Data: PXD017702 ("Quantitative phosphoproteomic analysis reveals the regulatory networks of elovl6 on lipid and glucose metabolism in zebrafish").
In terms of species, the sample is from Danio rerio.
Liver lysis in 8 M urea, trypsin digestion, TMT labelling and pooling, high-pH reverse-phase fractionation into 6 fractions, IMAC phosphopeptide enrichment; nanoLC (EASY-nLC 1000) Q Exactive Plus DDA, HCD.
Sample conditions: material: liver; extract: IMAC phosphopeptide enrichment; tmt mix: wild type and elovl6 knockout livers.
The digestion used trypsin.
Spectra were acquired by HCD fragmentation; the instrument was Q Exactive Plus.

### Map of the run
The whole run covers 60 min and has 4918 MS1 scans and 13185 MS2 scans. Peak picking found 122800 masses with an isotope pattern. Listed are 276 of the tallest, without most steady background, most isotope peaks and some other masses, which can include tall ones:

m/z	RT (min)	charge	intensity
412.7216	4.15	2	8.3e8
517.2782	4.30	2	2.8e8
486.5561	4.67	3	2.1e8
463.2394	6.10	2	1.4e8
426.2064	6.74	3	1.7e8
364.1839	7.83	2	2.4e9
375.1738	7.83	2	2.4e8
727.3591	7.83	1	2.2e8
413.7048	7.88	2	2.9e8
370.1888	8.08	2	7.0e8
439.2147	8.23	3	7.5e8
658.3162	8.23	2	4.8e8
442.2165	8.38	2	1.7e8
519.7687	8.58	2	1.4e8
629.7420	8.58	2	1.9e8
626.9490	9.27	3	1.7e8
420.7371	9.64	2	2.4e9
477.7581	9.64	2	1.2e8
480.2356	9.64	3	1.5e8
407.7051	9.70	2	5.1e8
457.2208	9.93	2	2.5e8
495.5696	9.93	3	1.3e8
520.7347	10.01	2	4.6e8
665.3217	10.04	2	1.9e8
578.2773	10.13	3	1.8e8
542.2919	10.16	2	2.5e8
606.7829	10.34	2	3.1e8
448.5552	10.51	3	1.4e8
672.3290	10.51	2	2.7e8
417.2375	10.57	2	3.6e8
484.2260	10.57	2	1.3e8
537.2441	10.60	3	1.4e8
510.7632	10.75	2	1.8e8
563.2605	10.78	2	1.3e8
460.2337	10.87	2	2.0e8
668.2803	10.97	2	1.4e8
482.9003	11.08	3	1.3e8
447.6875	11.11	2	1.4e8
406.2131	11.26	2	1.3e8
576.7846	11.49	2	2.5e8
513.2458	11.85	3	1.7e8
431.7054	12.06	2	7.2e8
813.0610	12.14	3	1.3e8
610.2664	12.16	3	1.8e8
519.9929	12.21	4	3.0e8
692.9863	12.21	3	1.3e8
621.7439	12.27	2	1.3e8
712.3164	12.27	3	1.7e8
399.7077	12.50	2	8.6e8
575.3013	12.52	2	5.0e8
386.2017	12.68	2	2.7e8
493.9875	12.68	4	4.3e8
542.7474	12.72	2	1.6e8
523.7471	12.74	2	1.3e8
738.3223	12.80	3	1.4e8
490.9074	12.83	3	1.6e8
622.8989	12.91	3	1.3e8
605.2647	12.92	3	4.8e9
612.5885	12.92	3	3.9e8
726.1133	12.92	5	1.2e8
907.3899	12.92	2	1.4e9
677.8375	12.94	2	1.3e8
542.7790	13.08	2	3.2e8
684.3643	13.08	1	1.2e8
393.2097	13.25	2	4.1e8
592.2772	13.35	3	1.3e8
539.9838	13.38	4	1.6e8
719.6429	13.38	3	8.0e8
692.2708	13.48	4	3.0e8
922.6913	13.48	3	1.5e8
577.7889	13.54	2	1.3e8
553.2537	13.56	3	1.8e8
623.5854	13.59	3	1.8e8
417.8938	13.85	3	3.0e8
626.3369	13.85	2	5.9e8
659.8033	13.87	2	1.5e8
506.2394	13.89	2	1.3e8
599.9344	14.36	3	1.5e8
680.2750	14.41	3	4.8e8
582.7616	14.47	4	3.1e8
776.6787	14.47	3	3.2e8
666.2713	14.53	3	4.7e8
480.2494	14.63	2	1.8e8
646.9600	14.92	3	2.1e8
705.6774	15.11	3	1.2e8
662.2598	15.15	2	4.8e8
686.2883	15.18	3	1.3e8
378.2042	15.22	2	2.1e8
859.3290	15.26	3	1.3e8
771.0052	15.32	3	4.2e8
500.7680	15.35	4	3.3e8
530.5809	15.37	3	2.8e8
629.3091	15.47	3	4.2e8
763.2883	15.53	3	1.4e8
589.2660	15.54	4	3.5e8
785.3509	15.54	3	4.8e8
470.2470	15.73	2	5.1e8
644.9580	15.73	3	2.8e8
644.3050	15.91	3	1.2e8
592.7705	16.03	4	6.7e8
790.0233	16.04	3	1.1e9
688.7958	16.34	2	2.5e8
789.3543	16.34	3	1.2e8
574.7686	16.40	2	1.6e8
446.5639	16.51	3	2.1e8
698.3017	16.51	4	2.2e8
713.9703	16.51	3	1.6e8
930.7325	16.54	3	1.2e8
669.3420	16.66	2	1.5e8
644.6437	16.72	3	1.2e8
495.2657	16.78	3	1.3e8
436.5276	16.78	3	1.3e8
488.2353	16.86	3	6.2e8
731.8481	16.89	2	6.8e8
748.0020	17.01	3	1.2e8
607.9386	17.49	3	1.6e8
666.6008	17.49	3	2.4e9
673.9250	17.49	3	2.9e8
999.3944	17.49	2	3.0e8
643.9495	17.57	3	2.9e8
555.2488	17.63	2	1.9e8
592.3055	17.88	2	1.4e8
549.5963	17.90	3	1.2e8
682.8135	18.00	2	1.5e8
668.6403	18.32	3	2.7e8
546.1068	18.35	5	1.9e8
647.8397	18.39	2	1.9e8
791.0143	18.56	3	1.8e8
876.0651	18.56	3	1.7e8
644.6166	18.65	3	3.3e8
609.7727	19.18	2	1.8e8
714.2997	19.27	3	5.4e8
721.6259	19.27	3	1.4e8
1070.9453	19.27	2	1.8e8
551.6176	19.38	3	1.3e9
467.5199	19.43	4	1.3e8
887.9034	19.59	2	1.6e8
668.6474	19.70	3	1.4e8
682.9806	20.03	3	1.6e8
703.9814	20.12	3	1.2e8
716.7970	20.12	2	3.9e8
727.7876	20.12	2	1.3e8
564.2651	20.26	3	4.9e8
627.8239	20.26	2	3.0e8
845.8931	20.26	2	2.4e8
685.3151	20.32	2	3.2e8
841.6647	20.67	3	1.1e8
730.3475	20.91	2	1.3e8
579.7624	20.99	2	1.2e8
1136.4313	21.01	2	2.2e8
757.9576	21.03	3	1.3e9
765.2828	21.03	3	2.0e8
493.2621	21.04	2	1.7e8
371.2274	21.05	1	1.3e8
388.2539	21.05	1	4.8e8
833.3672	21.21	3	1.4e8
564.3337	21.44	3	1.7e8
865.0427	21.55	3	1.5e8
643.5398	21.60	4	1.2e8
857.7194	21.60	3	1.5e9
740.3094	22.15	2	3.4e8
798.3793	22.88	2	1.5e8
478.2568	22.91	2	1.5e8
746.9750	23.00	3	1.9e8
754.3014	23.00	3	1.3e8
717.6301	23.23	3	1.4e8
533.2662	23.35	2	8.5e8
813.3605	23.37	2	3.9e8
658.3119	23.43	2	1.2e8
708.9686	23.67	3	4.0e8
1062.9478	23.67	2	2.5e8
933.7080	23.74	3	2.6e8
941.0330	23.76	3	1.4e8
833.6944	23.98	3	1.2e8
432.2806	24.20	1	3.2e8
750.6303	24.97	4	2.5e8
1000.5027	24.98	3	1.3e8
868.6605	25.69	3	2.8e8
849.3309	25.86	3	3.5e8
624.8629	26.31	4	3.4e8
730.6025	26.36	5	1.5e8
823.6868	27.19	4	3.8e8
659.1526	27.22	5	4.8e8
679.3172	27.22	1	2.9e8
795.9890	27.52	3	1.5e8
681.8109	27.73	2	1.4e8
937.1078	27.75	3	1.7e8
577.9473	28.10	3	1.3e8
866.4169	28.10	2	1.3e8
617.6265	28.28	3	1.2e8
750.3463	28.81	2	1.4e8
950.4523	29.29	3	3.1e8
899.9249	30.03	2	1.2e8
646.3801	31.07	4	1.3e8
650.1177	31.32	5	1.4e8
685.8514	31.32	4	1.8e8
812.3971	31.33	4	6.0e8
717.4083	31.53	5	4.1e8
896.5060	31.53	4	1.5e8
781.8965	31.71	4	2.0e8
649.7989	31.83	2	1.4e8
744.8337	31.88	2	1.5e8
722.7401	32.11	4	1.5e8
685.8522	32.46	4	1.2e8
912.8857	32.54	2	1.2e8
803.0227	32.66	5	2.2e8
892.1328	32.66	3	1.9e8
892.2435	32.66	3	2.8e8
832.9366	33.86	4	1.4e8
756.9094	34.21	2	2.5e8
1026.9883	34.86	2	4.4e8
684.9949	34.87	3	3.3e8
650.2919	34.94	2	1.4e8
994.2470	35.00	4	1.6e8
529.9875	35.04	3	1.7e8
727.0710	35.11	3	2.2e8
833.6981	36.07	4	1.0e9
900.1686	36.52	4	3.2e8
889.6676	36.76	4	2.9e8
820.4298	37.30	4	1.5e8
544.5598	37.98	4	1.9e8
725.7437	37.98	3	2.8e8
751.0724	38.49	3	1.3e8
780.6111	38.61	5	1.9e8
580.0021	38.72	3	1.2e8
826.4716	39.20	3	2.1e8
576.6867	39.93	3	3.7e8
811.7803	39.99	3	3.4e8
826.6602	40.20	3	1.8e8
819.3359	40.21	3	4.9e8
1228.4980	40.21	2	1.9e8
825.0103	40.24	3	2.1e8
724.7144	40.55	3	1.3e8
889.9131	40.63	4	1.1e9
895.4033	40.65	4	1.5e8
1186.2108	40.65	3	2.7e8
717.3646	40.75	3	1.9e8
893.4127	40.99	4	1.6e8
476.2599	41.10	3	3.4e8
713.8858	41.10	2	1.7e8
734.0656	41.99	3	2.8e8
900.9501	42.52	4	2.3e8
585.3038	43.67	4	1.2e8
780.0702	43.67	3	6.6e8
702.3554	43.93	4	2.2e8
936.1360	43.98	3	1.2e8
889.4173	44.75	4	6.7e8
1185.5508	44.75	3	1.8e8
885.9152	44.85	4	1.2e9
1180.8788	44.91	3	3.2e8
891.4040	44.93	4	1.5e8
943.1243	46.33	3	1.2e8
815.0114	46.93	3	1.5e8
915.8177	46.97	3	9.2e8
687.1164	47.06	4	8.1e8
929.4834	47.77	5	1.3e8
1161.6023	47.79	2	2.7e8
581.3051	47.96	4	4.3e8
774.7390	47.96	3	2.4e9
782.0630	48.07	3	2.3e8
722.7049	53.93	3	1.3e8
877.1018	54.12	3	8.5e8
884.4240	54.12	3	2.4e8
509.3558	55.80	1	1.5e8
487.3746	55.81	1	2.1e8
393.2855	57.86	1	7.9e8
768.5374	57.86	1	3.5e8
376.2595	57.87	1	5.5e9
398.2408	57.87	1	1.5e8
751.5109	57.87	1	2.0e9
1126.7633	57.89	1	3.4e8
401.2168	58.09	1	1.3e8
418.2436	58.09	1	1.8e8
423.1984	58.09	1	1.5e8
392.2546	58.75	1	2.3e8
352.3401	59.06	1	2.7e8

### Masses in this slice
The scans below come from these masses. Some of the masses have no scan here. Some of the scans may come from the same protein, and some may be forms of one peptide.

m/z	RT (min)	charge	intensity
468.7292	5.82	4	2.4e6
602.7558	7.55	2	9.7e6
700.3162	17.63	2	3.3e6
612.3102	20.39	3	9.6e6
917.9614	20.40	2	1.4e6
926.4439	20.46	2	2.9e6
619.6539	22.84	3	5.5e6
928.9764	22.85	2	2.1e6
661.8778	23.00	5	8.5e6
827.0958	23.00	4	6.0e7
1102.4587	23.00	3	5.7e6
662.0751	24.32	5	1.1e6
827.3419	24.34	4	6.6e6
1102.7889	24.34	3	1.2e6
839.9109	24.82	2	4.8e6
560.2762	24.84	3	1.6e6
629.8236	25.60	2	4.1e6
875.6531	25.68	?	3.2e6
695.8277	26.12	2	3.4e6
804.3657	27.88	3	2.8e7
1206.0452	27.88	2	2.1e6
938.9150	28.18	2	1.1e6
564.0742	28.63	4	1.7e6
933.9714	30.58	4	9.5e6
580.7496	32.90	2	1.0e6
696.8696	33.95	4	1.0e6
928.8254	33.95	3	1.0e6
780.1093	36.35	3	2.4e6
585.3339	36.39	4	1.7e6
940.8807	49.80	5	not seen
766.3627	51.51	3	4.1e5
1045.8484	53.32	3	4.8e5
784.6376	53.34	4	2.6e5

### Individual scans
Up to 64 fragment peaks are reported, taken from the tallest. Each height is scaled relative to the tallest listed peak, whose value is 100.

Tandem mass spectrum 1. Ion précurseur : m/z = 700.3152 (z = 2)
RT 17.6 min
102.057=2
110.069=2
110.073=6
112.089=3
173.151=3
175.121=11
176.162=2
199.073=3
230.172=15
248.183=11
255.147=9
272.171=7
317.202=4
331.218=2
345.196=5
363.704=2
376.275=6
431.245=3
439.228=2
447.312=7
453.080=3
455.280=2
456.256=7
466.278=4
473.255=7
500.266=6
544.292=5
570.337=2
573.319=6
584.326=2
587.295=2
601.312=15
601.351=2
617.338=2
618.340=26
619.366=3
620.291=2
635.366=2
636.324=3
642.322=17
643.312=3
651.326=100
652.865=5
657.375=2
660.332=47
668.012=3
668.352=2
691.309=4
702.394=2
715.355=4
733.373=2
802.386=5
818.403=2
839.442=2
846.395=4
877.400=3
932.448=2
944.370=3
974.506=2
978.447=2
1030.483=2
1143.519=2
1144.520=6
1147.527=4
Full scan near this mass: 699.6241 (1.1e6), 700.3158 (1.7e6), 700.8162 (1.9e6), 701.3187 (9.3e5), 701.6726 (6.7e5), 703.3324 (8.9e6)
What it could be:
1) [TMT6plex]-SNS[Phospho]TNMPSPR 98%
What each peak is: 651.326 -> precursor-H3PO4 2+ | 601.312 -> b4-H3PO4 | 175.121 -> y1 | 255.147 -> y2-NH3 | 456.256 -> y4 | 272.171 -> y2 | 500.266 -> b3-H3PO4 | 802.386 -> y7 | 846.395 -> b6-H3PO4 | 317.202 -> b1 | 691.309 -> precursor-H2O 2+ | 715.355 -> b5-H3PO4 | 431.245 -> b2 | 944.370 -> b6 | 587.295 -> y5 | 1030.483 -> b8-H3PO4 | 439.228 -> y4-NH3

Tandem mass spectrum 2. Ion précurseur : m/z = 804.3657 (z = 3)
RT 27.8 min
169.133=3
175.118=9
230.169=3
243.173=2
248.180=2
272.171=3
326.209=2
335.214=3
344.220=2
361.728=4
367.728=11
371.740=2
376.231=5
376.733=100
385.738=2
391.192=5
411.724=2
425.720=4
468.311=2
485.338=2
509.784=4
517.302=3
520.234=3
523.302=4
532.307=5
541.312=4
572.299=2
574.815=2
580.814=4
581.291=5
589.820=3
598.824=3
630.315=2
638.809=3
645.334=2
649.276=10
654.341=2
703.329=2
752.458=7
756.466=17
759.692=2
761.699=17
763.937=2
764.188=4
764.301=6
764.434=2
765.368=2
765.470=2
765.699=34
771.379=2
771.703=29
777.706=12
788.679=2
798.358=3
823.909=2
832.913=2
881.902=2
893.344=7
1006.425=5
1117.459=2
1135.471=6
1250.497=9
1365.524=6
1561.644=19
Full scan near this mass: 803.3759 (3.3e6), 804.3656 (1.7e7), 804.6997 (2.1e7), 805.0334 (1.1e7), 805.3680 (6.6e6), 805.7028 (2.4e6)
What it could be:
1) [TMT6plex]-VRPST[Phospho]PVDDELEDEESER 80%
2) [TMT6plex]-VRPS[Phospho]TPVDDELEDEESER 15%
The peaks do not settle the modification site.
What each peak is under the best match: 376.733 -> b5-H3PO4 2+ | 771.703 -> precursor-H3PO4 3+ | 1561.644 -> y13 | 649.276 -> y5 | 175.118 -> y1 | 1250.497 -> y10 | 752.458 -> b5-H3PO4 | 893.344 -> y7 | 1135.471 -> y9 | 1365.524 -> y11 | 764.301 -> y6 | 391.192 -> y3 | 532.307 -> b8-H3PO4 2+ | 1006.425 -> y8 | 581.291 -> b8 2+ | 425.720 -> b5 2+ | 589.820 -> b9-H3PO4 2+ | 520.234 -> y4 | 798.358 -> precursor-H2O 3+ | 638.809 -> b9 2+ | 230.169 -> cleaved tag | 335.214 -> b4 2+ | 468.311 -> b2-NH3 | 832.913 -> b13-H3PO4 2+ | 1117.459 -> y9-H2O | 485.338 -> b2 | 326.209 -> b4-H2O 2+ | 703.329 -> b10 2+ | 881.902 -> b13 2+ | 654.341 -> b10-H3PO4 2+ | 243.173 -> b2 2+

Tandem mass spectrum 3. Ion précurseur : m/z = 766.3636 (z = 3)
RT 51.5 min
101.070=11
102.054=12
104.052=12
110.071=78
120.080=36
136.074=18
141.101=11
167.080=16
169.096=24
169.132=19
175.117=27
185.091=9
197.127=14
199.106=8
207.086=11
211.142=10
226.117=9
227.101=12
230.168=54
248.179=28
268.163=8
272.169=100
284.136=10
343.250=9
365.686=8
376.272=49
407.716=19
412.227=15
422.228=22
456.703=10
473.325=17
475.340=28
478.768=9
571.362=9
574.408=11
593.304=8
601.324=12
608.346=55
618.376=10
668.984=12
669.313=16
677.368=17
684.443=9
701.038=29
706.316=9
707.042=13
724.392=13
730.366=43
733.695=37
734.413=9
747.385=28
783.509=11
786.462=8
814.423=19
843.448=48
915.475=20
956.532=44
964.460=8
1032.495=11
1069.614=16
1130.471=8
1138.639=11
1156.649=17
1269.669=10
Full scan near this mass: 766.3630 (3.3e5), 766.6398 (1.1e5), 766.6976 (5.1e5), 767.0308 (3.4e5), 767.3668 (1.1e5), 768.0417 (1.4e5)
What it could be:
1) [TMT6plex]-GWQELLLSMHS[Phospho]PVAS[Phospho]PR 99%
What each peak is: 272.169 -> y2 | 110.071 -> immonium H | 608.346 -> y6-H3PO4 | 230.168 -> cleaved tag | 843.448 -> b5 | 956.532 -> b6 | 730.366 -> b4 | 733.695 -> precursor-H3PO4 3+ | 747.385 -> b11-H3PO4 2+ | 175.117 -> y1 | 169.132 -> internal-PV-CO | 1156.649 -> b8 | 1069.614 -> b7 | 412.227 -> y4-H3PO4 | 197.127 -> internal-PV | 102.054 -> immonium E | 601.324 -> b3 | 104.052 -> immonium M | 101.070 -> immonium Q | 1138.639 -> b8-H2O | 1269.669 -> b9-H2O | 456.703 -> y8-H3PO4 2+ | 706.316 -> y6 | 268.163 -> internal-PVA | 964.460 -> b15-H3PO4 2+ | 1130.471 -> y10-H3PO4

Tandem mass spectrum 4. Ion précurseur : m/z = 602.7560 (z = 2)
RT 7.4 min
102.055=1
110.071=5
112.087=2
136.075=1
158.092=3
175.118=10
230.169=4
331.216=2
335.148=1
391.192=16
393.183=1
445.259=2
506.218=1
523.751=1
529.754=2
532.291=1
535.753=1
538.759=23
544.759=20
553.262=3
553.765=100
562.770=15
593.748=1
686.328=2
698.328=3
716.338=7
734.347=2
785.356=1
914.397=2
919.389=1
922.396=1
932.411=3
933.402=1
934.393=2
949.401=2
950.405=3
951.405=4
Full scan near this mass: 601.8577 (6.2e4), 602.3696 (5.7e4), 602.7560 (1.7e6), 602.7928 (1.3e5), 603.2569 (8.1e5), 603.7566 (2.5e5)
What it could be:
1) [TMT6plex]-TNSS[Phospho]DSER 90%
2) [TMT6plex]-TNS[Phospho]SDSER 5%
The peaks do not settle the modification site.
What each peak is under the best match: 553.765 -> precursor-H3PO4 2+ | 391.192 -> y3 | 175.118 -> y1 | 716.338 -> b5-H3PO4 | 230.169 -> cleaved tag | 158.092 -> y1-NH3 | 932.411 -> b7-H3PO4 | 331.216 -> b1 | 112.087 -> immonium R-NH3 | 445.259 -> b2 | 593.748 -> precursor-H2O 2+ | 102.055 -> immonium E | 506.218 -> y4 | 532.291 -> b3

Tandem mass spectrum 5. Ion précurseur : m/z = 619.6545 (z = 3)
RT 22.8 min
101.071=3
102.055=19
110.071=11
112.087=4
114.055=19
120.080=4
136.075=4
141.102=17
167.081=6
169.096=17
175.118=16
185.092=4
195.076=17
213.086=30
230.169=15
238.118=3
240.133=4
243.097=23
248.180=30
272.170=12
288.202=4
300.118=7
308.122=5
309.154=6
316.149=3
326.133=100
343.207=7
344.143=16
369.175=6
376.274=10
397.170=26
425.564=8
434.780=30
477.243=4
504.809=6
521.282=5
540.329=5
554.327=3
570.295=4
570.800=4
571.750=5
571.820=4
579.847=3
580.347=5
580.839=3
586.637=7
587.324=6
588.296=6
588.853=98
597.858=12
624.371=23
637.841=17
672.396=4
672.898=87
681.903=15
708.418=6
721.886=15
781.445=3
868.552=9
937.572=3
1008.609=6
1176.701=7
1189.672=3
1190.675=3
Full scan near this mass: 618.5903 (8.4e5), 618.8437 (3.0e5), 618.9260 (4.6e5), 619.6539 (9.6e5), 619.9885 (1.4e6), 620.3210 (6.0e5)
What it could be:
1) [Acetyl]-AETAPAPAAS[Phospho]PAK[TMT6plex]APR 99%
What each peak is: 326.133 -> b3-H2O | 588.853 -> y10-H3PO4 2+ | 672.898 -> y12-H3PO4 2+ | 434.780 -> y6 2+ | 397.170 -> b4-H2O | 624.371 -> y11-H3PO4 2+ | 243.097 -> b2 | 102.055 -> immonium E | 114.055 -> b1 | 169.096 -> internal-AP | 637.841 -> y10 2+ | 141.102 -> internal-AP-CO | 175.118 -> y1 | 344.143 -> b3 | 721.886 -> y12 2+ | 230.169 -> cleaved tag | 272.170 -> y2 | 868.552 -> y6 | 343.207 -> y3 | 1176.701 -> y10-H3PO4 | 708.418 -> y13-H3PO4 2+ | 504.809 -> y8-H3PO4 2+ | 1008.609 -> y8-H3PO4 | 540.329 -> y9-H3PO4 2+ | 240.133 -> internal-APA | 112.087 -> immonium R-NH3 | 316.149 -> a3 | 937.572 -> y7-H3PO4

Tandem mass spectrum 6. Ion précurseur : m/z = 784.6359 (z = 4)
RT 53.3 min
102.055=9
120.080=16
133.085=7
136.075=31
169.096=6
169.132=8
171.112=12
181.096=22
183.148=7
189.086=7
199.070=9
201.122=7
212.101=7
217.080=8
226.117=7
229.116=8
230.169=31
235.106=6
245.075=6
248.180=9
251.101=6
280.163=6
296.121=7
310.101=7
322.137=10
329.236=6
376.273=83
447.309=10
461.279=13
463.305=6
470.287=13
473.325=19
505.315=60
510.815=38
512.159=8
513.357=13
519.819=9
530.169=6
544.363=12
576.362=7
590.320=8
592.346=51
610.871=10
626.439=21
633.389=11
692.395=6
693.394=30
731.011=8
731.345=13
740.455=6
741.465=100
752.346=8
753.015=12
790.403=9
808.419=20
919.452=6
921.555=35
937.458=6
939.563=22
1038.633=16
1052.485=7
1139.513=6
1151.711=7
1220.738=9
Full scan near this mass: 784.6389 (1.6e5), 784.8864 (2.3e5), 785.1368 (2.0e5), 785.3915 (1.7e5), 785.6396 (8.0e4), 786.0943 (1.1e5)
What it could be:
1) [TMT6plex]-VLALDPTVLS[Phospho]YAVESESDEDTSEK[TMT6plex] 85%
2) [TMT6plex]-VLALDPTVLSYAVES[Phospho]ESDEDTSEK[TMT6plex] 10%
The peaks do not settle the modification site.
What each peak is under the best match: 741.465 -> b5 | 376.273 -> y1 | 505.315 -> y2 | 592.346 -> y3 | 921.555 -> b7-H2O | 230.169 -> cleaved tag | 136.075 -> immonium Y | 693.394 -> y4 | 939.563 -> b7 | 626.439 -> b4 | 808.419 -> y5 | 1038.633 -> b8 | 513.357 -> b3 | 171.112 -> internal-AV | 1220.738 -> b10-H3PO4 | 199.070 -> internal-ES-H2O | 102.055 -> immonium E | 790.403 -> y5-H2O | 217.080 -> internal-ES | 229.116 -> internal-LD | 1151.711 -> b9 | 201.122 -> internal-TV | 189.086 -> internal-TS | 1052.485 -> y7 | 245.075 -> internal-DE | 937.458 -> y6 | 1139.513 -> y8 | 919.452 -> y6-H2O | 329.236 -> b1 | 235.106 -> internal-YA

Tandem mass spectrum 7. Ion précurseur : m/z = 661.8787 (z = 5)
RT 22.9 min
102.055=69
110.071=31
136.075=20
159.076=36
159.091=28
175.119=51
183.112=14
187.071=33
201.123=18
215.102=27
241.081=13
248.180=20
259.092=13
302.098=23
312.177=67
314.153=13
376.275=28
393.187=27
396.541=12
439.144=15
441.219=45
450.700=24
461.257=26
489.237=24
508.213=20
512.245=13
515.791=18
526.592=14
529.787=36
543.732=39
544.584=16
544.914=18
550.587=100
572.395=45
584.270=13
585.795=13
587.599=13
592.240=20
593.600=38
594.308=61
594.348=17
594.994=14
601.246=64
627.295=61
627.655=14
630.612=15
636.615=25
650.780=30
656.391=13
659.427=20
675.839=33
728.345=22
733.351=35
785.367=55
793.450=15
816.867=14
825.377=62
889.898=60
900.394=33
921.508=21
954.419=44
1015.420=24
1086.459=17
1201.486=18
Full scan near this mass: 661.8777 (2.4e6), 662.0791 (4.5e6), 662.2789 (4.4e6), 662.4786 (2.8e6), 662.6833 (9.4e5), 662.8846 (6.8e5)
What it could be:
1) [TMT6plex]-AIQNHQHEYDS[Phospho]DEEVDADDGTWEHR 99%
What each peak is: 102.055 -> immonium E | 312.177 -> y2 | 601.246 -> y10 2+ | 825.377 -> b12-H3PO4 2+ | 594.308 -> b8 2+ | 627.295 -> y4 | 889.898 -> b13-H3PO4 2+ | 785.367 -> y6 | 175.119 -> y1 | 441.219 -> y3 | 954.419 -> b14-H3PO4 2+ | 543.732 -> y9 2+ | 529.787 -> b7 2+ | 159.076 -> internal-GT | 733.351 -> b10 2+ | 900.394 -> y7 | 675.839 -> b9 2+ | 187.071 -> internal-DA | 110.071 -> immonium H | 650.780 -> y11 2+ | 159.091 -> immonium W | 393.187 -> y6 2+ | 215.102 -> internal-VD | 461.257 -> b6 2+ | 450.700 -> y7 2+ | 1015.420 -> y8 | 489.237 -> b10 3+ | 302.098 -> internal-DAD | 728.345 -> y5 | 921.508 -> b6 | 508.213 -> y8 2+ | 136.075 -> immonium Y | 592.240 -> y10-H2O 2+ | 1201.486 -> y10 | 1086.459 -> y9 | 793.450 -> b5 | 314.153 -> y4 2+ | 259.092 -> internal-EE | 656.391 -> b4 | 241.081 -> internal-EE-H2O | 585.795 -> b8-NH3 2+ | 396.541 -> b8 3+

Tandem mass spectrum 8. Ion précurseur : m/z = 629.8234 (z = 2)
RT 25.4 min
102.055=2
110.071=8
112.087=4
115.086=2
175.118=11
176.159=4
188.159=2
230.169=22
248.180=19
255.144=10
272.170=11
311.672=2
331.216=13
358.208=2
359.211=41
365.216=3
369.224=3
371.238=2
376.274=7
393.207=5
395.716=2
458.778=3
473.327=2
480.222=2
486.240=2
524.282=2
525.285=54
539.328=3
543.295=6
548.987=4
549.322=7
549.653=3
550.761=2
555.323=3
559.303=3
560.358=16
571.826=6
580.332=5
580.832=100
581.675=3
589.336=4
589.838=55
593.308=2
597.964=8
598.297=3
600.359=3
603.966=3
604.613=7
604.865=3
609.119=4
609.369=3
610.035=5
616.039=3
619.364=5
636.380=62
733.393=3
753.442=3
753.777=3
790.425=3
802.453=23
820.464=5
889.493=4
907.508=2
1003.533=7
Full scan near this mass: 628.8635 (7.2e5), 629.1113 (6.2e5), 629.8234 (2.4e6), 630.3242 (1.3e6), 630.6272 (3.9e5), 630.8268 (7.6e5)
What it could be:
1) [TMT6plex]-EPS[Phospho]PPAVPR 99%
What each peak is: 580.832 -> precursor-H3PO4 2+ | 636.380 -> y6 | 525.285 -> b3-H3PO4 | 359.211 -> b1 | 802.453 -> y8-H3PO4 | 230.169 -> cleaved tag | 331.216 -> a1 | 272.170 -> y2 | 175.118 -> y1 | 255.144 -> y2-NH3 | 112.087 -> immonium R-NH3 | 889.493 -> b7-H3PO4 | 790.425 -> b6-H3PO4 | 365.216 -> internal-PPAV | 539.328 -> y5 | 102.055 -> immonium E | 371.238 -> y3

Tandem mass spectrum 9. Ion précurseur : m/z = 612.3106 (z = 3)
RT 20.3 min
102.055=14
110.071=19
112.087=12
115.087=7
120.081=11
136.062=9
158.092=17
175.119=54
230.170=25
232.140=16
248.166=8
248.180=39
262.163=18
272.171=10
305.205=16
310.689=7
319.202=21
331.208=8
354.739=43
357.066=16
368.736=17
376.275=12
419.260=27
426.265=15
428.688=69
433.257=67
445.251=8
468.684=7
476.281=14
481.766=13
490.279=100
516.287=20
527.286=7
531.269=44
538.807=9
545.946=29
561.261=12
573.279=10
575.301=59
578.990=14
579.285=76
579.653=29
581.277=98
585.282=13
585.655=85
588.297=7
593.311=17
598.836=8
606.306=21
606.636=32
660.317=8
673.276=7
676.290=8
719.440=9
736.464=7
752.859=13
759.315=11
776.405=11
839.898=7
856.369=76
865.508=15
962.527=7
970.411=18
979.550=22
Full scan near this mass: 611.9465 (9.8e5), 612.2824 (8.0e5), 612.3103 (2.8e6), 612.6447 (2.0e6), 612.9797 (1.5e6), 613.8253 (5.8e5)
What it could be:
1) [TMT6plex]-RGPPVENPY[Phospho]ANVGR 99%
What each peak is: 490.279 -> b7 2+ | 856.369 -> y7 | 428.688 -> y7 2+ | 433.257 -> b6 2+ | 175.119 -> y1 | 606.636 -> precursor-NH3 3+ | 579.653 -> precursor-H3PO4 3+ | 230.170 -> cleaved tag | 979.550 -> b7 | 319.202 -> b4 2+ | 606.306 -> precursor-H2O 3+ | 516.287 -> y5 | 262.163 -> b3-NH3 2+ | 970.411 -> y8 | 158.092 -> y1-NH3 | 368.736 -> b5 2+ | 232.140 -> y2 | 865.508 -> b6 | 426.265 -> b2-NH3 | 102.055 -> immonium E | 481.766 -> b7-NH3 2+ | 752.859 -> b11 2+ | 112.087 -> immonium R-NH3 | 759.315 -> y6 | 719.440 -> b5-NH3 | 538.807 -> b8 2+ | 660.317 -> b9 2+ | 331.208 -> y3 | 445.251 -> y4 | 962.527 -> b7-NH3 | 736.464 -> b5 | 310.689 -> b4-NH3 2+

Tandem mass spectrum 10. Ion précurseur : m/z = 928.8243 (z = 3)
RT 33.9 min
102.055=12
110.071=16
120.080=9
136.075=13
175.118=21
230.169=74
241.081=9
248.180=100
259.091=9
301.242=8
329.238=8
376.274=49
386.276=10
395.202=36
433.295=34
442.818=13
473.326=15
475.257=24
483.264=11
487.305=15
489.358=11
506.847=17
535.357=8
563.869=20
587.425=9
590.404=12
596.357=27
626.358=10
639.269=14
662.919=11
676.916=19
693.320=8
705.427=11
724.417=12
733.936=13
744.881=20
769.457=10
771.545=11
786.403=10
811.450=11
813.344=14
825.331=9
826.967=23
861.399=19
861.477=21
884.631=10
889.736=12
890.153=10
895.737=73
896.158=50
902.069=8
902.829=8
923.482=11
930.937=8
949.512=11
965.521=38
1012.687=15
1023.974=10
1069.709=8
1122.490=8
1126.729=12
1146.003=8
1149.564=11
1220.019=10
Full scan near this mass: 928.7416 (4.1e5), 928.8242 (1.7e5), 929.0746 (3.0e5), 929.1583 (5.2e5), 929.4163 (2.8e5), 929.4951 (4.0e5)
What it could be:
1) [TMT6plex]-K[TMT6plex]LALQGGPEGGADS[Phospho]PGSQYGK[TMT6plex] 99%
What each peak is: 230.169 -> cleaved tag | 896.158 -> precursor-H3PO4 3+ | 376.274 -> y1 | 965.521 -> y7 | 433.295 -> y2 | 596.357 -> y3 | 826.967 -> b13 2+ | 861.477 -> b14-H3PO4 2+ | 563.869 -> b7 2+ | 676.916 -> b9 2+ | 506.847 -> b5 2+ | 1012.687 -> b5 | 136.075 -> immonium Y | 442.818 -> b4 2+ | 733.936 -> b11 2+ | 102.055 -> immonium E | 724.417 -> y4 | 1126.729 -> b7 | 483.264 -> y7 2+ | 811.450 -> y5 | 705.427 -> b10 2+ | 771.545 -> b3 | 1149.564 -> y9-H3PO4 | 386.276 -> b3 2+ | 769.457 -> b12 2+ | 884.631 -> b4 | 587.425 -> b1 | 1069.709 -> b6 | 535.357 -> b6 2+

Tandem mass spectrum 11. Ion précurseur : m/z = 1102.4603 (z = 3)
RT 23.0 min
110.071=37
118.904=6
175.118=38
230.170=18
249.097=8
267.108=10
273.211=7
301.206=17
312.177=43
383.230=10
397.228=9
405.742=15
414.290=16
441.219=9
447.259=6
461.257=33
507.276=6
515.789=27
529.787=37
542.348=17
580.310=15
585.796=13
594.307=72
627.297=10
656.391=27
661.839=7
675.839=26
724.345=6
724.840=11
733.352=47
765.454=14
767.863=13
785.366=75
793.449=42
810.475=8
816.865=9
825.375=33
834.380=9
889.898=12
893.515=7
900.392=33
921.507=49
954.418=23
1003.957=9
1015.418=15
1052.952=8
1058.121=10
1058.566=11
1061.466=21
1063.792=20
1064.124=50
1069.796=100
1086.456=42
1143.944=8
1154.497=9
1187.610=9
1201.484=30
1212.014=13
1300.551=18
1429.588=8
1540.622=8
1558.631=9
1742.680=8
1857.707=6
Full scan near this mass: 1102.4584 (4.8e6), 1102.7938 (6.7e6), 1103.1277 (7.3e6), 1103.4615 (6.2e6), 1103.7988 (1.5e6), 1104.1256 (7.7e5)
Same neutral mass as scan 7, at another charge and at about the same time. The peaks in common include scan 7's y2, y3, y4, y6, y7, y8, y9 and y10.
What it could be:
1) [TMT6plex]-AIQNHQHEYDS[Phospho]DEEVDADDGTWEHR 99%
What each peak is: 1069.796 -> precursor-H3PO4 3+ | 785.366 -> y6 | 594.307 -> b8 2+ | 921.507 -> b6 | 733.352 -> b10 2+ | 312.177 -> y2 | 793.449 -> b5 | 1086.456 -> y9 | 175.118 -> y1 | 529.787 -> b7 2+ | 110.071 -> immonium H | 461.257 -> b6 2+ | 825.375 -> b12-H3PO4 2+ | 900.392 -> y7 | 1201.484 -> y10 | 656.391 -> b4 | 675.839 -> b9 2+ | 954.418 -> b14-H3PO4 2+ | 1061.466 -> b16-H3PO4 2+ | 230.170 -> cleaved tag | 1300.551 -> y11 | 301.206 -> b1 | 542.348 -> b3 | 414.290 -> b2 | 1015.418 -> y8 | 765.454 -> a5 | 585.796 -> b8-NH3 2+ | 1212.014 -> b19-H3PO4 2+ | 767.863 -> b11-H3PO4 2+ | 889.898 -> b13-H3PO4 2+ | 1058.566 -> b7 | 724.840 -> b10-NH3 2+ | 267.108 -> internal-HE | 627.297 -> y4 | 1154.497 -> b18-H3PO4 2+ | 397.228 -> b5 2+ | 1003.957 -> b15-H3PO4 2+ | 1187.610 -> b8 | 1558.631 -> y13 | 441.219 -> y3 | 249.097 -> internal-HE-H2O | 1143.944 -> y19-H3PO4 2+ | 1742.680 -> y15-H3PO4 | 1429.588 -> y12 | 1540.622 -> y13-H2O | 893.515 -> a6 | 273.211 -> a1 | 724.345 -> b10-H2O 2+ | 1857.707 -> y16-H3PO4

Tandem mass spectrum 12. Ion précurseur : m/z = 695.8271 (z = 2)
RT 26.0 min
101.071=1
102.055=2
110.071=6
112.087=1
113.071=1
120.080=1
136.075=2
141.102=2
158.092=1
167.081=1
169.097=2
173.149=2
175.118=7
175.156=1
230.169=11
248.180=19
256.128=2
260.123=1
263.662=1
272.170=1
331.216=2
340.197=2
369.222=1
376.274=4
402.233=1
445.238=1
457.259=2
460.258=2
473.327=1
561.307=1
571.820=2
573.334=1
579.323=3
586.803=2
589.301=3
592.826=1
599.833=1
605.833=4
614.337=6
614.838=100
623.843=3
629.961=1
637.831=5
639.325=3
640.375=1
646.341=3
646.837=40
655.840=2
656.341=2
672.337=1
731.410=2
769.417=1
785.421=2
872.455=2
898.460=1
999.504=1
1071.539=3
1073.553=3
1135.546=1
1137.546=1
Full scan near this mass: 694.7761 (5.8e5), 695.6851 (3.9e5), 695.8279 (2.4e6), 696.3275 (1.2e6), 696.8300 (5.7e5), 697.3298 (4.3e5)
What it could be:
1) [TMT6plex]-TEEM[Oxidation]ISLS[Phospho]R 50%
2) [TMT6plex]-TEEM[Oxidation]IS[Phospho]LSR 45%
The peaks do not settle the modification site.
What each peak is under the best match: 646.837 -> precursor-H3PO4 2+ | 230.169 -> cleaved tag | 175.118 -> y1 | 589.301 -> b3 | 102.055 -> immonium E | 785.421 -> b5-CH4SO | 331.216 -> b1 | 872.455 -> b6-CH4SO | 460.258 -> b2 | 561.307 -> a3 | 672.337 -> b4-CH4SO | 112.087 -> immonium R-NH3 | 158.092 -> y1-NH3

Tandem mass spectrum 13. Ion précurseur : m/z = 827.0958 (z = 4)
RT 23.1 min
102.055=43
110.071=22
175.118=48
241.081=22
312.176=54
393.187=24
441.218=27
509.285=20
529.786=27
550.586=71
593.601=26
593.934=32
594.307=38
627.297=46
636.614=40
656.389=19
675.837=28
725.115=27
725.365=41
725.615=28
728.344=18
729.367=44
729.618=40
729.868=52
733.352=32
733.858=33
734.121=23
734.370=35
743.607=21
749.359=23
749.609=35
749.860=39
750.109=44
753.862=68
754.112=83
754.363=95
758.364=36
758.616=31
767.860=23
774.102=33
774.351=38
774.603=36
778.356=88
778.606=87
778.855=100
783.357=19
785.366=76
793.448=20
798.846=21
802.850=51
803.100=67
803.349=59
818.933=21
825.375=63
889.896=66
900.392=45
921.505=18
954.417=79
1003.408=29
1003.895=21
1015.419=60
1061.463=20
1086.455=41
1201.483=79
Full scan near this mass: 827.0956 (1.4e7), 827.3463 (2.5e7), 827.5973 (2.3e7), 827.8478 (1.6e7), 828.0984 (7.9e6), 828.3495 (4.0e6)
Same neutral mass as scan 7, in a different charge state and at about the same time. Recurring here: that scan's y4, y5, y6, y6 2+, y7, y8, y9 and y10.
What it could be:
1) [TMT6plex]-AIQNHQHEYDS[Phospho]DEEVDADDGTWEHR 99%
What each peak is: 1201.483 -> y10 | 954.417 -> b14-H3PO4 2+ | 785.366 -> y6 | 889.896 -> b13-H3PO4 2+ | 825.375 -> b12-H3PO4 2+ | 1015.419 -> y8 | 312.176 -> y2 | 175.118 -> y1 | 627.297 -> y4 | 900.392 -> y7 | 102.055 -> immonium E | 1086.455 -> y9 | 594.307 -> b8 2+ | 733.858 -> b10 2+ isotope | 733.352 -> b10 2+ | 1003.408 -> b14 2+ | 675.837 -> b9 2+ | 441.218 -> y3 | 529.786 -> b7 2+ | 393.187 -> y6 2+ | 767.860 -> b11-H3PO4 2+ | 110.071 -> immonium H | 1061.463 -> b16-H3PO4 2+ | 793.448 -> b5 | 656.389 -> b4 | 921.505 -> b6 | 728.344 -> y5

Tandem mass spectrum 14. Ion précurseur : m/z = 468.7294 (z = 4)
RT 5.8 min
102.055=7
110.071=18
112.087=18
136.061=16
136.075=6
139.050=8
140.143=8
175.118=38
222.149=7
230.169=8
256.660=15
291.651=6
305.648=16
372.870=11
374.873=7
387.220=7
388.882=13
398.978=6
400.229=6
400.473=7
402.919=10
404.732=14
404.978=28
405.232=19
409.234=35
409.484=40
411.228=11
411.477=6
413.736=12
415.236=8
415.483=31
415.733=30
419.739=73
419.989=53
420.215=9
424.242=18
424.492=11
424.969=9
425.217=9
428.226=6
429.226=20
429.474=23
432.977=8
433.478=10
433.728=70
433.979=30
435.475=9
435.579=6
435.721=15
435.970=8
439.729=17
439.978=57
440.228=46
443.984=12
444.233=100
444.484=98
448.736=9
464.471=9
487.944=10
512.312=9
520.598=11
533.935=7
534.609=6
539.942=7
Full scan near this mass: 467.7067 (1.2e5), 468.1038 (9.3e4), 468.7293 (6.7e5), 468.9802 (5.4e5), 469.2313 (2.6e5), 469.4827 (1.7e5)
What it could be: unassigned

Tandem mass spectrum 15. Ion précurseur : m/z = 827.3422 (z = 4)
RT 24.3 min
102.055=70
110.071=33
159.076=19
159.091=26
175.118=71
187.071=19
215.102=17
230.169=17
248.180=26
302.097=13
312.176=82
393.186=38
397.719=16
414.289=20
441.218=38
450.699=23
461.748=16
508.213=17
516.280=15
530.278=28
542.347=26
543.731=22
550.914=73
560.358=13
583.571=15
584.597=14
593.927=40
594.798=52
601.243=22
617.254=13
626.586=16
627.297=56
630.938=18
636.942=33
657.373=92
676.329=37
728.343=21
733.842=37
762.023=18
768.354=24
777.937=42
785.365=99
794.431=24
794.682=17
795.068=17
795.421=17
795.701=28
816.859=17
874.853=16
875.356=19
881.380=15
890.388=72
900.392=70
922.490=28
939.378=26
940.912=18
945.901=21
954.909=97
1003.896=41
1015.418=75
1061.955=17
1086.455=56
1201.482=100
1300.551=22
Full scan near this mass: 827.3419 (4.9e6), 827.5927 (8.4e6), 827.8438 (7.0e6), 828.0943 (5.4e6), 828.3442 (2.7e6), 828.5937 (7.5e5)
Against scan 11, the neutral mass is about 0.98 Da heavier. Recurring here: that scan's y3, y4, y6, y7, y8, y9, y10 and y11. Moved by the same mass, divided by the ion's charge: scan 11's b4 to 657.373, b5 to 794.431, b5 2+ to 397.719, b6 to 922.490, b6 2+ to 461.748.
What it could be:
1) [TMT6plex]-AIQN[Deamidated]HQHEY[Phospho]DSDEEVDADDGTWEHR 90%
What each peak is: 1201.482 -> y10 | 785.365 -> y6 | 657.373 -> b4 | 312.176 -> y2 | 1015.418 -> y8 | 175.118 -> y1 | 102.055 -> immonium E | 900.392 -> y7 | 1086.455 -> y9 | 627.297 -> y4 | 594.798 -> b8 2+ | 1003.896 -> b14 2+ | 441.218 -> y3 | 393.186 -> y6 2+ | 110.071 -> immonium H | 530.278 -> b7 2+ | 922.490 -> b6 | 939.378 -> b13 2+ | 159.091 -> immonium W | 542.347 -> b3 | 794.431 -> b5 | 450.699 -> y7 2+ | 543.731 -> y9 2+ | 1300.551 -> y11 | 601.243 -> y10 2+ | 728.343 -> y5 | 414.289 -> b2 | 187.071 -> internal-DA | 875.356 -> b12 2+ isotope | 159.076 -> internal-GT | 508.213 -> y8 2+ | 215.102 -> internal-VD | 230.169 -> cleaved tag | 397.719 -> b5 2+ | 626.586 -> b13 3+ | 874.853 -> b12 2+ | 461.748 -> b6 2+ | 583.571 -> b12 3+ | 302.097 -> internal-DAD

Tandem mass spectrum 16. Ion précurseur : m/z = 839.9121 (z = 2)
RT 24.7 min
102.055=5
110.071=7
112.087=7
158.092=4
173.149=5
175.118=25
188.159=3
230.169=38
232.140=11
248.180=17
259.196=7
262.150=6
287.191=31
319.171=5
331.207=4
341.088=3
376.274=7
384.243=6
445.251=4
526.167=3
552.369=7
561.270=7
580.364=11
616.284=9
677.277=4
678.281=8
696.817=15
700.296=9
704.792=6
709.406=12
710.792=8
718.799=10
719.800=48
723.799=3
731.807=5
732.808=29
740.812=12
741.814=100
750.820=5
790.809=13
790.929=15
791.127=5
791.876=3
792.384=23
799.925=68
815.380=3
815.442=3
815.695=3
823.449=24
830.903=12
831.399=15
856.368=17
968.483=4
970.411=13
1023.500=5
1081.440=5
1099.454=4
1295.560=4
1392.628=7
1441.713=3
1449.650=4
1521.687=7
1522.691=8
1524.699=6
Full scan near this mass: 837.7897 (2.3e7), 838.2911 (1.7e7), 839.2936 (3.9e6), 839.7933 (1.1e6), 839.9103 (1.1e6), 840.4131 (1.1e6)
Against scan 9, this peptide measures about 156.10 Da lighter. Shared peaks include scan 9's y1, y2, y3, y4, y7 and y8. Moved by the same mass: that scan's b5 to 580.364 (b4 here), b6 to 709.406 (b5 here), b7 to 823.449 (b6 here).
What it could be:
1) [TMT6plex]-GPPVENPY[Phospho]ANVGR 99%
What each peak is: 230.169 -> cleaved tag | 287.191 -> b1 | 175.118 -> y1 | 823.449 -> b6 | 856.368 -> y7 | 696.817 -> y12 2+ | 831.399 -> precursor-NH3 2+ | 970.411 -> y8 | 709.406 -> b5 | 830.903 -> precursor-H2O 2+ | 232.140 -> y2 | 580.364 -> b4 | 552.369 -> a4 | 1392.628 -> y12 | 112.087 -> immonium R-NH3 | 259.196 -> a1 | 384.243 -> b2 | 1081.440 -> y9-H2O | 102.055 -> immonium E | 331.207 -> y3 | 1099.454 -> y9 | 158.092 -> y1-NH3 | 445.251 -> y4 | 526.167 -> internal-NPY[Phospho]A

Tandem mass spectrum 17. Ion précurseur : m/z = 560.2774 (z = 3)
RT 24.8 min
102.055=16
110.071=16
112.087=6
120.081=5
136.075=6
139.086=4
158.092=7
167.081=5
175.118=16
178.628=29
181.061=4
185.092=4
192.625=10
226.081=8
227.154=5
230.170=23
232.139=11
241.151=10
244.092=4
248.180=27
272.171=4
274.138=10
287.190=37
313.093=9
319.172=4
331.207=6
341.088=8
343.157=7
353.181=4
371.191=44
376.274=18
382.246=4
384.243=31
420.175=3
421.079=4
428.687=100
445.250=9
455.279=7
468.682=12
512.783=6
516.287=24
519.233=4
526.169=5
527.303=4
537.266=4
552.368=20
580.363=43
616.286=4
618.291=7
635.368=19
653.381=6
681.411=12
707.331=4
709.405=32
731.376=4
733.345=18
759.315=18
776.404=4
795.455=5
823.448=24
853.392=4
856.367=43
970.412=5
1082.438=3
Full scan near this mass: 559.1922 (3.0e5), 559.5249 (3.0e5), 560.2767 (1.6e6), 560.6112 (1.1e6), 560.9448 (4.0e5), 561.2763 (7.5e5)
The same neutral mass as scan 16, at another charge and at about the same time. Recurring here: that scan's b5, b6, y1, y2, y3, y4, y7 and y8.
What it could be:
1) [TMT6plex]-GPPVENPY[Phospho]ANVGR 99%
What each peak is: 428.687 -> y7 2+ | 856.367 -> y7 | 580.363 -> b4 | 287.190 -> b1 | 709.405 -> b5 | 384.243 -> b2 | 516.287 -> y5 | 823.448 -> b6 | 230.170 -> cleaved tag | 552.368 -> a4 | 759.315 -> y6 | 102.055 -> immonium E | 175.118 -> y1 | 681.411 -> a5 | 232.139 -> y2 | 445.250 -> y4 | 313.093 -> internal-PY[Phospho]-CO | 226.081 -> internal-EN-H2O | 341.088 -> internal-PY[Phospho] | 343.157 -> internal-VEN | 158.092 -> y1-NH3 | 331.207 -> y3 | 136.075 -> immonium Y | 112.087 -> immonium R-NH3 | 526.169 -> internal-NPY[Phospho]A | 795.455 -> a6 | 970.412 -> y8 | 537.266 -> internal-PPVEN | 244.092 -> internal-EN | 420.175 -> y7-NH3 2+

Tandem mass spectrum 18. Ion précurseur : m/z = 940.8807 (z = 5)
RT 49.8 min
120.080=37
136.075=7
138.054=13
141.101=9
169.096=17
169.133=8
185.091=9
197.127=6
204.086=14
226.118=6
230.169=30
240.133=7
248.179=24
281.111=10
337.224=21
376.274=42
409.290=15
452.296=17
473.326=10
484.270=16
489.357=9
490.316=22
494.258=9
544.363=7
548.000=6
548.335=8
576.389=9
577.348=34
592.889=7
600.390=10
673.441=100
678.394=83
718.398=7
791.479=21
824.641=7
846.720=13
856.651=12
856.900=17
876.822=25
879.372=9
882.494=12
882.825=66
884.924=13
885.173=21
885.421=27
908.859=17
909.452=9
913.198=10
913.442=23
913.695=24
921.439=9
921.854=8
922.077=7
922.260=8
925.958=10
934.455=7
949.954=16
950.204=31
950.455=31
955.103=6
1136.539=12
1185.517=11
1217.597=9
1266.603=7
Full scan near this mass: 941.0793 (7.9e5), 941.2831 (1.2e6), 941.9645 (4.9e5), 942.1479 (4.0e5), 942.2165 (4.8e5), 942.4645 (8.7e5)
What it could be:
1) [TMT6plex]-GQS[Phospho]PSGSQGSDK[TMT6plex]DSHLQQMDK[TMT6plex]VNDELLM[Oxidation]LITSNK[TMT6plex] 45%
2) [TMT6plex]-GQS[Phospho]PSGSQGSDK[TMT6plex]DSHLQQM[Oxidation]DK[TMT6plex]VNDELLMLITSNK[TMT6plex] 15%
The peaks do not settle the modification site.
What each peak is under the best match: 678.394 -> y4 | 376.274 -> y1 | 577.348 -> y3 | 230.169 -> cleaved tag | 490.316 -> y2 | 791.479 -> y5 | 484.270 -> b3-H3PO4

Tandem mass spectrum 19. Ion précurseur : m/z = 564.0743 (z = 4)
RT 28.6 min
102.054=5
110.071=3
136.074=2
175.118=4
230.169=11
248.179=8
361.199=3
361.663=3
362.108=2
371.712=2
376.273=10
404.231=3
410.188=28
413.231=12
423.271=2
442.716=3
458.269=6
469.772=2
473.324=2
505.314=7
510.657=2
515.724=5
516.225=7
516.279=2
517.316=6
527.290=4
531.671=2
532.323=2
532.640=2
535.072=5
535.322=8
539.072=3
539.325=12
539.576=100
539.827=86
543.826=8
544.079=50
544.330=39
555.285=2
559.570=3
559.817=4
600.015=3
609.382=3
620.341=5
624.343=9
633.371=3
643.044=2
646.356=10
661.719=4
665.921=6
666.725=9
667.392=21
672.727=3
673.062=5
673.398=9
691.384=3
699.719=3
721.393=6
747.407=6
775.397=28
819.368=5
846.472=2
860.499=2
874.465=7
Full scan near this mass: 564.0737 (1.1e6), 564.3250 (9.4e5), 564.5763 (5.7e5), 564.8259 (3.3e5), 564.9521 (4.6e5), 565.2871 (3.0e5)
What it could be:
1) [TMT6plex]-MRPQT[Phospho]LK[TMT6plex]LNQEK[TMT6plex] 99%
What each peak is: 539.576 -> precursor-H3PO4 4+ | 539.827 -> precursor-H3PO4 4+ isotope | 413.231 -> b5-H3PO4 2+ | 230.169 -> cleaved tag | 376.273 -> y1 | 505.314 -> y2 | 747.407 -> y4 | 665.921 -> y7 2+ | 102.054 -> immonium E | 559.817 -> precursor-NH3 4+ | 633.371 -> y3 | 609.382 -> y6 2+ | 559.570 -> precursor-H2O 4+ | 371.712 -> b4 2+ | 469.772 -> b6-H3PO4 2+ | 860.499 -> y5

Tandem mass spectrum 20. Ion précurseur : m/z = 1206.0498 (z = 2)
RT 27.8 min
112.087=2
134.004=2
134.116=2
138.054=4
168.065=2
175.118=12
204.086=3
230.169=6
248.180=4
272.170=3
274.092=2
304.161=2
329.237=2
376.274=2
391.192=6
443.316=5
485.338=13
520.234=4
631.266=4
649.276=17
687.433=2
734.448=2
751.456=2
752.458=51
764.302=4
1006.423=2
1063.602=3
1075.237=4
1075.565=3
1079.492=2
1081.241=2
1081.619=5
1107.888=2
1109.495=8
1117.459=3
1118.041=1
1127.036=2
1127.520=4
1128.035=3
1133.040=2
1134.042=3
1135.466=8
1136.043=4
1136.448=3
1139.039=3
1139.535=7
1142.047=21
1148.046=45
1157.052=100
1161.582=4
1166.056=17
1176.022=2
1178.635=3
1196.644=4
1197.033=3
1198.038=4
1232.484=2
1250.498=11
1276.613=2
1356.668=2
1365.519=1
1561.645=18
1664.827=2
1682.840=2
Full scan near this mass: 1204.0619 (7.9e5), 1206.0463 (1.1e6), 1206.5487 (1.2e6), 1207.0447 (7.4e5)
What it could be:
1) [TMT6plex]-VRPST[Phospho]PVDDELEDEESER 90%
2) [TMT6plex]-VRPS[Phospho]TPVDDELEDEESER 10%
The peaks do not settle the modification site.
What each peak is under the best match: 1157.052 -> precursor-H3PO4 2+ | 752.458 -> b5-H3PO4 | 1561.645 -> y13 | 649.276 -> y5 | 485.338 -> b2 | 175.118 -> y1 | 1250.498 -> y10 | 1135.466 -> y9 | 230.169 -> cleaved tag | 391.192 -> y3 | 520.234 -> y4 | 764.302 -> y6 | 1161.582 -> b8 | 631.266 -> y5-H2O | 1197.033 -> precursor-H2O 2+ | 1063.602 -> b8-H3PO4 | 1117.459 -> y9-H2O | 1178.635 -> b9-H3PO4 | 1006.423 -> y8 | 304.161 -> y2 | 1232.484 -> y10-H2O | 329.237 -> b1 | 1276.613 -> b9 | 1664.827 -> b13-H3PO4 | 112.087 -> immonium R-NH3 | 1365.519 -> y11

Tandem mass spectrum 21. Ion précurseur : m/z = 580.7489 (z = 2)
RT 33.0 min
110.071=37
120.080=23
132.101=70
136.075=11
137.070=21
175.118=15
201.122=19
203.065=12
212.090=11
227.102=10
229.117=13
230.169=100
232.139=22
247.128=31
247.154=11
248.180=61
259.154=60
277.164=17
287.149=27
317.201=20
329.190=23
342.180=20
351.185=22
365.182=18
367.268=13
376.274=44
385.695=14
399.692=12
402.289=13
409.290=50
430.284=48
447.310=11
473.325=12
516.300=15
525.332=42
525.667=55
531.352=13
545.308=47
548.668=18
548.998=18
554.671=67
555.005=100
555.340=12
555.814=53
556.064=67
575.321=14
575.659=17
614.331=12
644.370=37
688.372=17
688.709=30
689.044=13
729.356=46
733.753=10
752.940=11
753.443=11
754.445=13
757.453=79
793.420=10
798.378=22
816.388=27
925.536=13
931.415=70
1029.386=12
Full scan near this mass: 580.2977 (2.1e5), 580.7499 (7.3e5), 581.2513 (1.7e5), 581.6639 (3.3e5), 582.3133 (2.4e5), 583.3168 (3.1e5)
What it could be:
1) [TMT6plex]-SLDS[Phospho]DSDL 45%
2) [TMT6plex]-SIDS[Phospho]DSDL 45%
3) [TMT6plex]-SLDSDS[Phospho]DL 5%
What each peak is under the best match: 230.169 -> cleaved tag | 132.101 -> y1 | 931.415 -> b7-H3PO4 | 430.284 -> b2 | 545.308 -> b3 | 729.356 -> b5-H3PO4 | 247.128 -> y2 | 816.388 -> b6-H3PO4 | 317.201 -> b1 | 402.289 -> a2 | 229.117 -> y2-H2O | 614.331 -> b4-H3PO4 | 1029.386 -> b7

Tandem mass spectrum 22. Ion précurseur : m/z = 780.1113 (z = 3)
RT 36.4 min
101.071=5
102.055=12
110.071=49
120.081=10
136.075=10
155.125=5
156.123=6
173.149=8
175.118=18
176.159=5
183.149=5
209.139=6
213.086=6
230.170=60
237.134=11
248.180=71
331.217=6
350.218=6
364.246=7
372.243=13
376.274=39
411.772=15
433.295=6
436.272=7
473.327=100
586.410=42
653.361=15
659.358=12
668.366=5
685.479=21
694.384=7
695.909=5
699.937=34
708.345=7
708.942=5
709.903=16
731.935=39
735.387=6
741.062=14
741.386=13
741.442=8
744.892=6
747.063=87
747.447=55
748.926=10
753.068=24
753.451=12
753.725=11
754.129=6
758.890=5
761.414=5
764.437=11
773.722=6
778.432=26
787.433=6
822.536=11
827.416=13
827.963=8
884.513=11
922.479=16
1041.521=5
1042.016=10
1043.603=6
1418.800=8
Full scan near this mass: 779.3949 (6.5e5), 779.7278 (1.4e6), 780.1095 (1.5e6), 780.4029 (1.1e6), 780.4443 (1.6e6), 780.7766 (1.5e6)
What it could be:
1) [TMT6plex]-K[TMT6plex]AS[Phospho]ETFSGGIHVLPK[TMT6plex] 95%
What each peak is: 473.327 -> y2 | 230.170 -> cleaved tag | 747.447 -> precursor-H3PO4 3+ | 110.071 -> immonium H | 586.410 -> y3 | 376.274 -> y1 | 778.432 -> b11-H3PO4 2+ | 685.479 -> y4 | 709.903 -> b10-H3PO4 2+ | 653.361 -> b9-H3PO4 2+ | 411.772 -> y5 2+ | 827.416 -> b11 2+ | 102.055 -> immonium E | 822.536 -> y5 | 884.513 -> b13-H3PO4 2+ | 237.134 -> internal-HV | 120.081 -> immonium F | 827.963 -> b12-H3PO4 2+ | 1418.800 -> b10-H3PO4 | 364.246 -> b3-H3PO4 2+ | 350.218 -> internal-IHV | 209.139 -> internal-HV-CO | 758.890 -> b10 2+

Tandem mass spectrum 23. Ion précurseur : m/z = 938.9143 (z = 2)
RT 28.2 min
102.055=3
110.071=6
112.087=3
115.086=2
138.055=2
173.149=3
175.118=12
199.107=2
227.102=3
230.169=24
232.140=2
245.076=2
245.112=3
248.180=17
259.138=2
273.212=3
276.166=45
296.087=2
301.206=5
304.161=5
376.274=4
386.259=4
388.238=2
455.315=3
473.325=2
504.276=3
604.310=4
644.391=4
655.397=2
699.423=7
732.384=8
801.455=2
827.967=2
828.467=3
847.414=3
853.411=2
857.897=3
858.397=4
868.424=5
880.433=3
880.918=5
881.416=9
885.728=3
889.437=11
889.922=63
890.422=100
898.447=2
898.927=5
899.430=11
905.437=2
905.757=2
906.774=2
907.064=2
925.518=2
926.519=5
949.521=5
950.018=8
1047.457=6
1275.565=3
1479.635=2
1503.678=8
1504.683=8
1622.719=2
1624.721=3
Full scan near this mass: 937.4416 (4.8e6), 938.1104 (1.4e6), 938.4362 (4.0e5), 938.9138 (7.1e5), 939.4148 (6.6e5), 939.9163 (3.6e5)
What it could be:
1) [TMT6plex]-ASSEC[Carbamidomethyl]VS[Phospho]DVELDTR 98%
What each peak is: 890.422 -> precursor-H3PO4 2+ isotope | 889.922 -> precursor-H3PO4 2+ | 276.166 -> y2 | 230.169 -> cleaved tag | 175.118 -> y1 | 1504.683 -> b12-H3PO4 isotope | 1503.678 -> b12-H3PO4 | 732.384 -> y6 | 1047.457 -> b8-H3PO4 | 301.206 -> b1 | 604.310 -> b4 | 504.276 -> y4 | 112.087 -> immonium R-NH3 | 102.055 -> immonium E | 847.414 -> y7 | 273.212 -> a1 | 1275.565 -> b10-H3PO4 | 259.138 -> y2-NH3 | 388.238 -> b2

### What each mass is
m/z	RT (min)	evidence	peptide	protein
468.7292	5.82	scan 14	unassigned	-
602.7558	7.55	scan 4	[TMT6plex]-TNSS[Phospho]DSER (site uncertain)	pacs1a
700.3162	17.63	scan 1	[TMT6plex]-SNS[Phospho]TNMPSPR	pacs1a
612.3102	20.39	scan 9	[TMT6plex]-RGPPVENPY[Phospho]ANVGR	shank3b
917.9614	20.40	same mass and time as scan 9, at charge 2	[TMT6plex]-RGPPVENPY[Phospho]ANVGR	shank3b
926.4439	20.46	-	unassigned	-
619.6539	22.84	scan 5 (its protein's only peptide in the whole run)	[Acetyl]-AETAPAPAAS[Phospho]PAK[TMT6plex]APR	Histone H1-like (A0A8M1RS86) (rests on one peptide)
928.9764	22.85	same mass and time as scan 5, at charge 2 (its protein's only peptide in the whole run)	[Acetyl]-AETAPAPAAS[Phospho]PAK[TMT6plex]APR	Histone H1-like (A0A8M1RS86) (rests on one peptide)
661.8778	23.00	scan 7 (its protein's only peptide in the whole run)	[TMT6plex]-AIQNHQHEYDS[Phospho]DEEVDADDGTWEHR	sugp1 (rests on one peptide)
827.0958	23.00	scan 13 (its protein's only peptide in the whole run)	[TMT6plex]-AIQNHQHEYDS[Phospho]DEEVDADDGTWEHR	sugp1 (rests on one peptide)
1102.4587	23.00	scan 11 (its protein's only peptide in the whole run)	[TMT6plex]-AIQNHQHEYDS[Phospho]DEEVDADDGTWEHR	sugp1 (rests on one peptide)
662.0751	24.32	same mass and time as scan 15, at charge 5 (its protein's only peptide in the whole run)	[TMT6plex]-AIQN[Deamidated]HQHEY[Phospho]DSDEEVDADDGTWEHR	sugp1 (rests on one peptide)
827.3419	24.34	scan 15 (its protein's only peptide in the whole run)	[TMT6plex]-AIQN[Deamidated]HQHEY[Phospho]DSDEEVDADDGTWEHR	sugp1 (rests on one peptide)
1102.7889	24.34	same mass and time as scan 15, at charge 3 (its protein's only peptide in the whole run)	[TMT6plex]-AIQN[Deamidated]HQHEY[Phospho]DSDEEVDADDGTWEHR	sugp1 (rests on one peptide)
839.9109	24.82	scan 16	[TMT6plex]-GPPVENPY[Phospho]ANVGR	shank3b
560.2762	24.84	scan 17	[TMT6plex]-GPPVENPY[Phospho]ANVGR	shank3b
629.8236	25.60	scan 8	[TMT6plex]-EPS[Phospho]PPAVPR	shank3b
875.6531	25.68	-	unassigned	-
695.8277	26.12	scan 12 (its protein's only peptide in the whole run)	[TMT6plex]-TEEM[Oxidation]ISLS[Phospho]R (site uncertain)	nectin4b (rests on one peptide)
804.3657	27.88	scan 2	[TMT6plex]-VRPST[Phospho]PVDDELEDEESER (site uncertain)	setd1ba
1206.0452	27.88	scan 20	[TMT6plex]-VRPST[Phospho]PVDDELEDEESER (site uncertain)	setd1ba
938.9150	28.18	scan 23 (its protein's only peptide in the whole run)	[TMT6plex]-ASSEC[Carbamidomethyl]VS[Phospho]DVELDTR	ddx54 (rests on one peptide)
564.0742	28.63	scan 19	[TMT6plex]-MRPQT[Phospho]LK[TMT6plex]LNQEK[TMT6plex]	eps8l2
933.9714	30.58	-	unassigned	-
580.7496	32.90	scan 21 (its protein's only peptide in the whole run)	[TMT6plex]-SLDS[Phospho]DSDL (site uncertain)	tma16 (rests on one peptide)
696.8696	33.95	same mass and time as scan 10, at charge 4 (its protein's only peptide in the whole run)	[TMT6plex]-K[TMT6plex]LALQGGPEGGADS[Phospho]PGSQYGK[TMT6plex]	foxo1a (rests on one peptide)
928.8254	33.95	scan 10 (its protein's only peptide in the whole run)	[TMT6plex]-K[TMT6plex]LALQGGPEGGADS[Phospho]PGSQYGK[TMT6plex]	foxo1a (rests on one peptide)
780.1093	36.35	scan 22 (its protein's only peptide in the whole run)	[TMT6plex]-K[TMT6plex]AS[Phospho]ETFSGGIHVLPK[TMT6plex]	rufy2 (rests on one peptide)
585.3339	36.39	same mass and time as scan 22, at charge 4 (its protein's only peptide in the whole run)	[TMT6plex]-K[TMT6plex]AS[Phospho]ETFSGGIHVLPK[TMT6plex]	rufy2 (rests on one peptide)
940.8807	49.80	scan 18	[TMT6plex]-GQS[Phospho]PSGSQGSDK[TMT6plex]DSHLQQMDK[TMT6plex]VNDELLM[Oxidation]LITSNK[TMT6plex] (only a guess)	eps8l2, if the peptide is right
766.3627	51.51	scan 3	[TMT6plex]-GWQELLLSMHS[Phospho]PVAS[Phospho]PR	setd1ba
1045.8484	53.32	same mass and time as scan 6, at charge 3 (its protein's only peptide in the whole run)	[TMT6plex]-VLALDPTVLS[Phospho]YAVESESDEDTSEK[TMT6plex] (site uncertain)	vps13c (rests on one peptide)
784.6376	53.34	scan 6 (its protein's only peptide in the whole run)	[TMT6plex]-VLALDPTVLS[Phospho]YAVESESDEDTSEK[TMT6plex] (site uncertain)	vps13c (rests on one peptide)

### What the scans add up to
- Scans 1 and 4: 2 peptides of Pacs1 protein (pacs1a, A5PKS9). These scans cover residues 424-433 and 461-468 of its 909 residues.
- Scans 2, 3 and 20: 2 peptides of Histone-lysine N-methyltransferase SETD1B-A (setd1ba, Q1LY77). These scans cover residues 910-927 and 1526-1542 of its 1844 residues.
- Scans 8, 9, 16 and 17: 3 peptides of SH3 and multiple ankyrin repeat domains protein 3 isoform X1 (shank3b, A0AC58J9H9). These scans cover residues 481-489 and 951-964 of its 1643 residues.